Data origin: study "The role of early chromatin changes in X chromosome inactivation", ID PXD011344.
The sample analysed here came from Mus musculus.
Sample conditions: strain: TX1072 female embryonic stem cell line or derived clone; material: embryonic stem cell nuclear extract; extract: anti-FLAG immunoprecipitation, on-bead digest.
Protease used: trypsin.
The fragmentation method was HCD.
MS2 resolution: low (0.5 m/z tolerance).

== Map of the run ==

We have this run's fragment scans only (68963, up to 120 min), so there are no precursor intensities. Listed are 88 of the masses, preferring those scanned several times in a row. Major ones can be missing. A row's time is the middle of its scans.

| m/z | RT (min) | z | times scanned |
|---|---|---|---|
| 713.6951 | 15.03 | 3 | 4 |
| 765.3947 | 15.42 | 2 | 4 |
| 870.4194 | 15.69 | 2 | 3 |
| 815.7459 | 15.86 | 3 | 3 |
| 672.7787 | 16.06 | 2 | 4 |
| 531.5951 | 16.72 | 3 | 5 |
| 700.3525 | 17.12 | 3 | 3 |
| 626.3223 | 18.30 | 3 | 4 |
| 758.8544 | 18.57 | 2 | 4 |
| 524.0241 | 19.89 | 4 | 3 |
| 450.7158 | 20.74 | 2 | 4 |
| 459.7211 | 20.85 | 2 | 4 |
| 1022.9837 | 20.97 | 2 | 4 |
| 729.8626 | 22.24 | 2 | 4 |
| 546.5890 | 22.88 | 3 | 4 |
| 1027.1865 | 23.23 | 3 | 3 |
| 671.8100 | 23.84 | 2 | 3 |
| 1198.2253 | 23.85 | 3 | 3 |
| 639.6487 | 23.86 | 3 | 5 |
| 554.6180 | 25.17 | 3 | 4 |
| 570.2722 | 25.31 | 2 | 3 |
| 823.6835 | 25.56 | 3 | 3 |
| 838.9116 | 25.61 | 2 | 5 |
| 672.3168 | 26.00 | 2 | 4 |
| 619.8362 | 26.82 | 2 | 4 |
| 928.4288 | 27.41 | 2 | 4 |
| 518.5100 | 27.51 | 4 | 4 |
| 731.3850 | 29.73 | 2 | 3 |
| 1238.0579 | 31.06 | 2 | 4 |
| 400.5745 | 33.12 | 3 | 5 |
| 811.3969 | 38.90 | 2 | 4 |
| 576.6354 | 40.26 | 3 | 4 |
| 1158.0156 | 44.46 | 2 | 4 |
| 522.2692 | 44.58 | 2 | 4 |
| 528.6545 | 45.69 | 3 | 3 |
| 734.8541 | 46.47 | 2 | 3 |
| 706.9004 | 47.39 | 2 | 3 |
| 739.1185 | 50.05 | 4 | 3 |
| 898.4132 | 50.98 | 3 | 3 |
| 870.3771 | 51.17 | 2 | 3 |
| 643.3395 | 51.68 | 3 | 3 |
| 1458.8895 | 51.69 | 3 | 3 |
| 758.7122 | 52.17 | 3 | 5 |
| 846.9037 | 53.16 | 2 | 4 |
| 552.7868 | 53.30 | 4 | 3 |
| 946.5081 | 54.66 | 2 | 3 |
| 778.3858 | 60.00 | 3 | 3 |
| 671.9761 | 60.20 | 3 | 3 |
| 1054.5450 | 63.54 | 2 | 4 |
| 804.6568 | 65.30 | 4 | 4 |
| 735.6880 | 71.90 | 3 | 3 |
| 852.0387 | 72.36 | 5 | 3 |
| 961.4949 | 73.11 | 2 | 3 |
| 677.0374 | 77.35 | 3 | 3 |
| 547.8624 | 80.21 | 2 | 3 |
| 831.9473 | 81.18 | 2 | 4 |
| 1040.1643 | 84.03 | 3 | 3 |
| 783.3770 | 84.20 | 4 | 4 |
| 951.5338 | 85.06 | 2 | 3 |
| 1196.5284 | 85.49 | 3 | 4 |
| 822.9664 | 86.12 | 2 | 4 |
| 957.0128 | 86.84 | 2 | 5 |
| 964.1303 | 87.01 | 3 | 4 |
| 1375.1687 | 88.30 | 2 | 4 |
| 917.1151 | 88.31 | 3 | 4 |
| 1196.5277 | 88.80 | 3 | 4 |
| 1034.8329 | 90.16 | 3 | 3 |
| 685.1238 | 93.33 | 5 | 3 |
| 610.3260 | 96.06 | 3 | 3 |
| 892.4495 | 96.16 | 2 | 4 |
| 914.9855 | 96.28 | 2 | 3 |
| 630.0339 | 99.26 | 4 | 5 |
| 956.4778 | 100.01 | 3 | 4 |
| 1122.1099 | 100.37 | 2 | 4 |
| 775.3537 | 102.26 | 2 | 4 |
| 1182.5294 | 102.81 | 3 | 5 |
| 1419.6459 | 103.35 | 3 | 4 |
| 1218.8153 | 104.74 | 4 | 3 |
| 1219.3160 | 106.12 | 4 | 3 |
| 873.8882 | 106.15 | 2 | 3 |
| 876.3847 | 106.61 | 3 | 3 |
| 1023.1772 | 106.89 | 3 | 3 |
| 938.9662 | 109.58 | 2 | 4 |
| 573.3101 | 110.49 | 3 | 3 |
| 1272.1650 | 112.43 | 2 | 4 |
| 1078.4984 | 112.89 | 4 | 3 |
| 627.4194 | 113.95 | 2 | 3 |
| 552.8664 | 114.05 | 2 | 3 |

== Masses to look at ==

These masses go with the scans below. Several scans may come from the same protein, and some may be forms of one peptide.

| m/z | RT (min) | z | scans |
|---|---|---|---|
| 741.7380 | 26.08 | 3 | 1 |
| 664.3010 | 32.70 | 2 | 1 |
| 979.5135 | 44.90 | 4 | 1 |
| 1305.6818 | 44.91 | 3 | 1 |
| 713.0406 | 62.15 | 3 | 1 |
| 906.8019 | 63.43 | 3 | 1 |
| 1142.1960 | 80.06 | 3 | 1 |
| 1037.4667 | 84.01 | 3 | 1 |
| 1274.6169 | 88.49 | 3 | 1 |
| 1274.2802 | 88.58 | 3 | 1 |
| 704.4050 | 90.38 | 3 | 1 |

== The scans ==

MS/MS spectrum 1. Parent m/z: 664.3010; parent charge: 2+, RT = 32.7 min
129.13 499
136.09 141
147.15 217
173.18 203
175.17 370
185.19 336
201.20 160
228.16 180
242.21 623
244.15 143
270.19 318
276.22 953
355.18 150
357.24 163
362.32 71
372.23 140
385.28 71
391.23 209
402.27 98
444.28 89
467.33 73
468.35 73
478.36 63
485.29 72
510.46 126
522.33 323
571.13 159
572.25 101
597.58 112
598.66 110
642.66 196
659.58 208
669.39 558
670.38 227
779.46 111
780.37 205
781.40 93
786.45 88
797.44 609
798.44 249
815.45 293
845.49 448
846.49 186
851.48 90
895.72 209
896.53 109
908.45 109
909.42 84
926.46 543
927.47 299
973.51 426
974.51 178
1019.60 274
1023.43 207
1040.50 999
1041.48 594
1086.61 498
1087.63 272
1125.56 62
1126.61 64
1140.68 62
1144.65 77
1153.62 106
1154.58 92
Ions assigned: a2 147.15 | y1 or b2 175.17 | b3-18 270.19 | y2 276.22 | b4-17 385.28 | y3 391.23 | b4 402.27 | y4 522.33 | y5 669.39 | y5 iso1 670.38 | y6-18 779.46 | y6-17 780.37 | y6-17 iso1 781.40 | y6 797.44 | y6 iso1 798.44 | y7-18 908.45 | y7 926.46 | y7 iso1 927.47 | y8 1040.50 | y8 iso1 1041.48 | a10 1125.56 | y9 1153.62 | y9 iso1 1154.58
Assignment: SSINEQFMDTR (99%)
From: FERM domain-containing protein 4B (Frmd4b, Q920B0)

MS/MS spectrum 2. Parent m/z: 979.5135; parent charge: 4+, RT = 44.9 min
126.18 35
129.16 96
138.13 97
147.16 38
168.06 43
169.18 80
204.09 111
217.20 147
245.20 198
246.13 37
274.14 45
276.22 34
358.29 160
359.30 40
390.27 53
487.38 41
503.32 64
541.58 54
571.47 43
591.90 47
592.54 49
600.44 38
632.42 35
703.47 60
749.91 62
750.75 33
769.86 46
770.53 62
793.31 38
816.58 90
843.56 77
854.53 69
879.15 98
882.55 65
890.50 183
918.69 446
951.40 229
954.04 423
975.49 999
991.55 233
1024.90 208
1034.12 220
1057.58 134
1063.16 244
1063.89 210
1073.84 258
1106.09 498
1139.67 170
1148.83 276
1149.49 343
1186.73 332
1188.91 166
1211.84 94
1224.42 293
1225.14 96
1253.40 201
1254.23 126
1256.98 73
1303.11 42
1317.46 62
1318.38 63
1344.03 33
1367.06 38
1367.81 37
Ions assigned: y1-18 129.16 | y1 147.16 | a2 217.20 | b2 245.20 | y2 276.22 | b3 358.29 | b3 iso1 359.30 | y3 390.27 | y4 503.32 | y9^2+ 541.58 | y10^2+ 591.90 | b5 600.44 | y5 632.42 | y6 703.47 | y20^3+ 749.91 | b14^2+ 770.53 | y7 816.58 | b7 843.56 | y15^2+ 854.53 | precursor-18^4+ 975.49 | b27^3+ 991.55 | y18^2+ or y28^3+ 1024.90 | b28^3+ 1034.12 | b9 1057.58 | y19^2+ 1073.84 | y30^3+ 1106.09 | y32^3+ 1186.73 | y21^2+ 1188.91 | b11 1211.84 | y33^3+ 1224.42 | y22^2+ 1253.40 | y23^2+ 1317.46
Assignment: LMLLEKDVN[+0.9840]PGAKEETPGQRPVVTETHQLAELNEK (65%); else LMLLEKDVNPGAKEETPGQRPVVTETHQLAELNEK via the M+1 peak (30%)
A deamidated peptide is hard to tell from a heavier isotope of the unmodified one.
From: Serine/arginine repetitive matrix protein 2 (Srrm2, Q8BTI8)

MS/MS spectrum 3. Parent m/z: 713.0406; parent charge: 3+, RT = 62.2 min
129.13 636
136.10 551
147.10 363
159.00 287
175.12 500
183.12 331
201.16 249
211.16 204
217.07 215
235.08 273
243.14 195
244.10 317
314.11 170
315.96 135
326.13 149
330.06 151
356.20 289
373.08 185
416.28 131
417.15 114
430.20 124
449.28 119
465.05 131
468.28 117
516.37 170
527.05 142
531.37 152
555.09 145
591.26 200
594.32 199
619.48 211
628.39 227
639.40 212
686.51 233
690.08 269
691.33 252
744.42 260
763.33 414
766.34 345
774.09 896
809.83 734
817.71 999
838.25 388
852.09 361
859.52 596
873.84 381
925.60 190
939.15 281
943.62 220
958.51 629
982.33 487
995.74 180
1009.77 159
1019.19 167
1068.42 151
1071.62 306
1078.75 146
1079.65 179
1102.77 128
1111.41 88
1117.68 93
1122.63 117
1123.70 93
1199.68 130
Ions assigned: y1-18 129.13 | y1 147.10 | b2 175.12 | b3-18 244.10 | b4-18 373.08 | y4 449.28 | b6 591.26 | b13^2+ 686.51 | y6-18 691.33 | y7 766.34 | y14^2+ 774.09 | y15^2+ 817.71 | y16^2+ 873.84 | y18^2+ 982.33 | y10 1122.63 | y10 iso1 1123.70
Assignment: SSSELSPEVVEKVGLFSSQK (90%)
From: Serine/arginine repetitive matrix protein 2 (Srrm2, Q8BTI8)

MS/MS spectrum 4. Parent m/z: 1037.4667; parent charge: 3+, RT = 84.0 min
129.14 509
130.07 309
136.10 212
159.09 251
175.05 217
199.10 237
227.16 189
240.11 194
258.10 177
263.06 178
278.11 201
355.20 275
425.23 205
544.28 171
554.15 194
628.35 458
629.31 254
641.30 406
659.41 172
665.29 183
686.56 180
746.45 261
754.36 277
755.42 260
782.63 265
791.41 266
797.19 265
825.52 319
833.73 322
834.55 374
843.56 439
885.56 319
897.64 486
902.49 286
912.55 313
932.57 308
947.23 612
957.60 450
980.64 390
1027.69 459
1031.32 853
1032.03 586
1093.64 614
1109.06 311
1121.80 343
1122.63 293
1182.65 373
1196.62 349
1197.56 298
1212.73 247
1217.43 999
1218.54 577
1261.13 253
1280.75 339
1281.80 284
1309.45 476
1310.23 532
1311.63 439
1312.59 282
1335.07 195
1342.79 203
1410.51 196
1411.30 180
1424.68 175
Ions assigned: y1-18 129.14 | immonium W 159.09 | y2 278.11 | y3 425.23 | y4 554.15 | y5 641.30 | y6 754.36 | y14^2+ 833.73 | b14^2+ 843.56 | b8 902.49 | y16^2+ 947.23 | b16^2+ 957.60 | precursor-18^3+ 1031.32 | y9 1093.64 | b19^2+ 1121.80 | y10 1196.62 | y10 iso1 1197.56 | b10 1217.43 | b10 iso1 1218.54 | y21^2+ 1280.75 | y11 1311.63 | y11 iso1 1312.59 | y12 1424.68
Assignment: GFSEEHNTWEPEKNLDCPELISEFMK via the M+1 peak (45%); else GFSEEHNTWEPEKN[+0.9840]LDCPELISEFMK (35%)
A deamidated peptide is hard to tell from a heavier isotope of the unmodified one.
From: Chromobox protein homolog 5 (Cbx5, Q61686), if the peptide is right

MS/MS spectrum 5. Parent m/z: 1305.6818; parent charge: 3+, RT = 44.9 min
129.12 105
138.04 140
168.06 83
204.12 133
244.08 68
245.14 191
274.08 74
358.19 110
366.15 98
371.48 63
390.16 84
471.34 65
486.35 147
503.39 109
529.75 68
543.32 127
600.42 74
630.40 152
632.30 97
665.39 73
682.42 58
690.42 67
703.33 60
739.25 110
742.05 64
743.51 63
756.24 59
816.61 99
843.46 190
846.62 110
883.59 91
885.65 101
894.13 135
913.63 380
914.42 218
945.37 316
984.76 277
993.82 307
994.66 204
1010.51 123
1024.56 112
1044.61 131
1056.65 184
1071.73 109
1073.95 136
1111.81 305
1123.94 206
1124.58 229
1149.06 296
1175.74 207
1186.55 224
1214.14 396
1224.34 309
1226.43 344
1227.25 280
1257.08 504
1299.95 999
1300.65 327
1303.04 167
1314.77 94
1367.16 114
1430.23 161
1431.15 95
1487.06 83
Ions assigned: y1-18 129.12 | b2 245.14 | b3 358.19 | y3 390.16 | b4 471.34 | y4-17 486.35 | y4 503.39 | b5 600.42 | y5 632.30 | y17^3+ 665.39 | y6 703.33 | y7 816.61 | b7 843.46 | y8 945.37 | b9 1056.65 | b29^3+ 1071.73 | y19^2+ 1073.95 | y20^2+ 1124.58 | y31^3+ 1149.06 | b33^3+ 1214.14 | y33^3+ 1224.34 | b34^3+ 1257.08 | precursor-18^3+ 1299.95 | b25^2+ 1367.16 | y26^2+ 1430.23 | y27^2+ 1487.06
Assignment: LMLLEKDVNPGAKEETPGQRPVVTETHQ[+0.9840]LAELNEK (55%); else LMLLEKDVNPGAKEETPGQ[+0.9840]RPVVTETHQLAELNEK (20%); else LMLLEKDVNPGAKEETPGQRPVVTETHQLAELNEK via the M+1 peak (15%)
A deamidated peptide is hard to tell from a heavier isotope of the unmodified one.
From: Serine/arginine repetitive matrix protein 2 (Srrm2, Q8BTI8)

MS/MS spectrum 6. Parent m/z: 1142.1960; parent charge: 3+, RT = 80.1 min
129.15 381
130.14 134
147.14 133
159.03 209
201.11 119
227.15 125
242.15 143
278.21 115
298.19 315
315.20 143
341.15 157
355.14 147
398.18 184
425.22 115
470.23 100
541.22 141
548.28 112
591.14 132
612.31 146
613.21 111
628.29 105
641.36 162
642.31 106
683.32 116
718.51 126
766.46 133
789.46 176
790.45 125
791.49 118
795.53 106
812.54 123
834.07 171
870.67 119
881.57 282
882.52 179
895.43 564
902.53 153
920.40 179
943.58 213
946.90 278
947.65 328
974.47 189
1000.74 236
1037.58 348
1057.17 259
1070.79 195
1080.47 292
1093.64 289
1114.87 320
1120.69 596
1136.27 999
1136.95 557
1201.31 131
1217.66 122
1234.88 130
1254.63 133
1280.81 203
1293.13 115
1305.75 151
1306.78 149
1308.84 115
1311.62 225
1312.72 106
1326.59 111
Ions assigned: y1-18 129.15 | y1 147.14 | immonium W 159.03 | y2 278.21 | b2-17 298.19 | b2 315.20 | b3-17 355.14 | y3 425.22 | y5 641.36 | b12^2+ 766.46 | y14^2+ 834.07 | b15^2+ 943.58 | y16^2+ 946.90 | b16^2+ or b25^3+ 1000.74 | y26^3+ 1037.58 | b17^2+ 1057.17 | y9 1093.64 | b18^2+ 1114.87 | precursor-18^3+ 1136.27 | y21^2+ 1280.81 | y11 1311.62 | y11 iso1 1312.72 | b22-18^2+ 1326.59
Assignment: WKGFSEEHNTWEPEKNLDCPELISEFMK via the M+1 peak (90%)
From: Chromobox protein homolog 5 (Cbx5, Q61686)

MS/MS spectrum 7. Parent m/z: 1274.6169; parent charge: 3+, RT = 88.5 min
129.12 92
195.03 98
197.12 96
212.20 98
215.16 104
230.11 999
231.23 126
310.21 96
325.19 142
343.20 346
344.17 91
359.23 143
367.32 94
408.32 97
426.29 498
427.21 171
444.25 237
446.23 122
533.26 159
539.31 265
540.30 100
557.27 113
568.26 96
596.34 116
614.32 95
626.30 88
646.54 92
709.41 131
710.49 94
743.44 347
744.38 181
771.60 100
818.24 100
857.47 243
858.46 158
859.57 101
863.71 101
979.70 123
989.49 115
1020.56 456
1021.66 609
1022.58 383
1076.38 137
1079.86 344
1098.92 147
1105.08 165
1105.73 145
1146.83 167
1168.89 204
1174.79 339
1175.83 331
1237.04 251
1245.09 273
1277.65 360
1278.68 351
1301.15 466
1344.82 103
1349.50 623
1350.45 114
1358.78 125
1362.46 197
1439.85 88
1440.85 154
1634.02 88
Ions assigned: b2-18 212.20 | b2 230.11 | b3-18 325.19 | b3 343.20 | y3 359.23 | b4-18 426.29 | b4 444.25 | y4 446.23 | y5 533.26 | b5-18 539.31 | b5 557.27 | b6-18 596.34 | b6 614.32 | b7-18 709.41 | y7 743.44 | y7 iso1 744.38 | y8 857.47 | y8 iso1 858.46 | y9 1020.56 | y22^2+ 1237.04 | y12 1277.65 | y12 iso1 1278.68 | b23^2+ 1301.15 | b24^2+ 1344.82 | y25^2+ 1439.85 | y13 1440.85
Assignment: TQLTIGLSEYENPVHSPYTSYYGSIYNPLSSPSR via the M+1 peak (80%)
From: FERM domain-containing protein 4B (Frmd4b, Q920B0), if the peptide is right

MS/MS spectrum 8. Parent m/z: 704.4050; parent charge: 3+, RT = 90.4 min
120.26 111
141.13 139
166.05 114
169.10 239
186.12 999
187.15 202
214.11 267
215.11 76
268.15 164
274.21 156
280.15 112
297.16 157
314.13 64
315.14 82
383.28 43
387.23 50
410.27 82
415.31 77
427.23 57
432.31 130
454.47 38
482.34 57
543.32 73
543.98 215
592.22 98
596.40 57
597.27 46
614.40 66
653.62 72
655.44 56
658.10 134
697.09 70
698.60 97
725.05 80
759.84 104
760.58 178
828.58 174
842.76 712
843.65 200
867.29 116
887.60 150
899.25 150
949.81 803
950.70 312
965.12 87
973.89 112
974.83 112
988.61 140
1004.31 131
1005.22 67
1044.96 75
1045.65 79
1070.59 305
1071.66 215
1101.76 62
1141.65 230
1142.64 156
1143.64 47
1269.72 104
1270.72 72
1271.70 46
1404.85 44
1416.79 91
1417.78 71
Ions assigned: b4^2+ 214.11 | b3 314.13 | b6^2+ 315.14 | b4 427.23 | b10-18^2+ 482.34 | y12^2+ 658.10 | precursor-18^3+ 698.60 | y6 760.58 | y16^2+ 842.76
Assignment: TIVLVCPAALILGSYAHITR (90%)
From: Olfactory receptor (Or2y16, Q8VFA3)

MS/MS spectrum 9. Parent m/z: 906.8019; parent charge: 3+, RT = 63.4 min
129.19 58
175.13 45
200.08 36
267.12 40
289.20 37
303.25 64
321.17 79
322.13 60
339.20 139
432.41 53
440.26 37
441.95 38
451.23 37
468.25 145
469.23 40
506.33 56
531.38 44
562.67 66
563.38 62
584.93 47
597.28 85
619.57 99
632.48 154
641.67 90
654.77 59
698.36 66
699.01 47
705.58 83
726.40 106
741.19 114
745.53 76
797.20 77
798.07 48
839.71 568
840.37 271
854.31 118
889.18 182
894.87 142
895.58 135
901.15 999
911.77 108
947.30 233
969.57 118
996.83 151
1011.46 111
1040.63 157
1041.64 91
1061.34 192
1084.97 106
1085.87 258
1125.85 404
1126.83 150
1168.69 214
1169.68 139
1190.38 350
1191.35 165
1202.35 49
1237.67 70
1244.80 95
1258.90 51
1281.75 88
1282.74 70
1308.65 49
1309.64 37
Ions assigned: y1-18 129.19 | y2 303.25 | b3-18 321.17 | b3 339.20 | y3 432.41 | a4 440.26 | y7^2+ 441.95 | b4-17 451.23 | b4 468.25 | b4 iso1 469.23 | b9^2+ 506.33 | y4 531.38 | y10^2+ 584.93 | b5 597.28 | b11^2+ 619.57 | y5 632.48 | y11^2+ 641.67 | b12^2+ 654.77 | a6 698.36 | y12^2+ 705.58 | b6 726.40 | y13^2+ 741.19 | y6 745.53 | b15^2+ or y22^3+ 839.71 | y15^2+ 854.31 | y16^2+ 911.77 | y17^2+ 947.30 | y8 969.57 | y18^2+ 996.83 | b9 1011.46 | y9 1040.63 | y9 iso1 1041.64 | y19^2+ 1061.34 | y20^2+ 1125.85 | y10 1168.69 | y10 iso1 1169.68 | y21^2+ 1190.38 | b11 1237.67 | y22^2+ 1258.90 | y11 1281.75 | y11 iso1 1282.74 | b12 1308.65 | b12 iso1 1309.64
Assignment: SNHEEEVADLLAQIQASHITVERK via the M+1 peak (90%)
From: Neurofilament medium polypeptide (Nefm, P08553)

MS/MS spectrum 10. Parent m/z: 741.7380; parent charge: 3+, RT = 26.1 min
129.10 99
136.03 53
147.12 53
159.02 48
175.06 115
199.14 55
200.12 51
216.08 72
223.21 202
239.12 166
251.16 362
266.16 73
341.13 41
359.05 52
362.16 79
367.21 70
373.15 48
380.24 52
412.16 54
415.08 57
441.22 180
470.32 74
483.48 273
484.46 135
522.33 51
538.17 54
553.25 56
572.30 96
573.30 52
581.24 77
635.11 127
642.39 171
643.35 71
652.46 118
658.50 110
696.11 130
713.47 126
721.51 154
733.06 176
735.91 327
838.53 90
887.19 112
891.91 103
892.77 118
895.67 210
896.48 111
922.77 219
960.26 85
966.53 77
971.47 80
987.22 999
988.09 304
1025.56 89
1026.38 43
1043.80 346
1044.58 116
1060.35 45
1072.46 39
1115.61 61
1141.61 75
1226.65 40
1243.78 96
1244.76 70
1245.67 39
Ions assigned: y1 175.06 | a2 223.21 | b2 251.16 | b3-18 362.16 | b3 380.24 | y3 441.22 | b5 522.33 | y4-18 538.17 | y17^3+ 658.50 | y18^3+ 696.11 | b13^2+ 721.51 | precursor-18^3+ 735.91 | y15^2+ 887.19 | b16^2+ 891.91 | y16^2+ 922.77 | y17^2+ 987.22 | y18^2+ 1043.80 | b10 1115.61
Assignment: HLEAALVKRPNPDILDHER (99%)
From: Serine/arginine repetitive matrix protein 2 (Srrm2, Q8BTI8)

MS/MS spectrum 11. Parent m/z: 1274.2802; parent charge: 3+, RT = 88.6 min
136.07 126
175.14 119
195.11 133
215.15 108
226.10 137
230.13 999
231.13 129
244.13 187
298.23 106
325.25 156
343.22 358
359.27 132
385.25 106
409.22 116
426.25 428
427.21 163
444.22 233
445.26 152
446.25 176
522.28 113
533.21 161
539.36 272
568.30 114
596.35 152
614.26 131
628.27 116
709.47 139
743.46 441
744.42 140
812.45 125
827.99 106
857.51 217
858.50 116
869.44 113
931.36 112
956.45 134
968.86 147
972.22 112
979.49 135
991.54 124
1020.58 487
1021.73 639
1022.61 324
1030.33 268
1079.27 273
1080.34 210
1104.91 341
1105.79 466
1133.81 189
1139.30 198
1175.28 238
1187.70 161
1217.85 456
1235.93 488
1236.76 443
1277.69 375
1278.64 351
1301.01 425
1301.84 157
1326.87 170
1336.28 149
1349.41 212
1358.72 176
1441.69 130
Ions assigned: immonium Y 136.07 | y1 175.14 | b2 230.13 | y2-18 244.13 | b3-18 325.25 | b3 343.22 | y3 359.27 | b4-18 426.25 | b4 444.22 | y4 446.25 | y5 533.21 | b5-18 539.36 | b6-18 596.35 | b6 614.26 | b7-18 709.47 | y7 743.46 | y7 iso1 744.42 | y8 857.51 | y8 iso1 858.50 | y9 1020.58 | y12 1277.69 | y12 iso1 1278.64 | b23^2+ 1301.01
Assignment: TQLTIGLSEYENPVHSPYTSYYGSIYNPLSSPSR (99%)
From: FERM domain-containing protein 4B (Frmd4b, Q920B0)

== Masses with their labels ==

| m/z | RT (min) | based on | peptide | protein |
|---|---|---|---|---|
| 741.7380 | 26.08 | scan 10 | HLEAALVKRPNPDILDHER | Srrm2 |
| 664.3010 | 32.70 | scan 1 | SSINEQFMDTR | Frmd4b |
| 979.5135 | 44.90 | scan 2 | LMLLEKDVN[+0.9840]PGAKEETPGQRPVVTETHQLAELNEK (uncertain) | Srrm2 |
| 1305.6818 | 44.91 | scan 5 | LMLLEKDVNPGAKEETPGQRPVVTETHQ[+0.9840]LAELNEK (uncertain) | Srrm2 |
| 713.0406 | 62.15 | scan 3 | SSSELSPEVVEKVGLFSSQK | Srrm2 |
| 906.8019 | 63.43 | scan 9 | SNHEEEVADLLAQIQASHITVERK via the M+1 peak | Nefm |
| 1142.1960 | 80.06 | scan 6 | WKGFSEEHNTWEPEKNLDCPELISEFMK via the M+1 peak | Cbx5 |
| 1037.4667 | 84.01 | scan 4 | GFSEEHNTWEPEKNLDCPELISEFMK via the M+1 peak (only a guess) | Cbx5, if the peptide is right |
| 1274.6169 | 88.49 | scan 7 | TQLTIGLSEYENPVHSPYTSYYGSIYNPLSSPSR via the M+1 peak (uncertain) | Frmd4b, if the peptide is right |
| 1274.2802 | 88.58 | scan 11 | TQLTIGLSEYENPVHSPYTSYYGSIYNPLSSPSR | Frmd4b |
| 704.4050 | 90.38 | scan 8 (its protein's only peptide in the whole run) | TIVLVCPAALILGSYAHITR | Or2y16 (rests on one peptide) |

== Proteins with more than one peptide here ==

- Scans 1 and 11: 2 peptides of FERM domain-containing protein 4B (Frmd4b, Q920B0). These scans cover residues 628-638 and 963-996 of its 1035 residues. Scan 7 may belong here too.
- Scans 2, 3, 5 and 10: 3 peptides of Serine/arginine repetitive matrix protein 2 (Srrm2, Q8BTI8). These scans cover residues 44-62, 96-130 and 1338-1357 of its 2703 residues.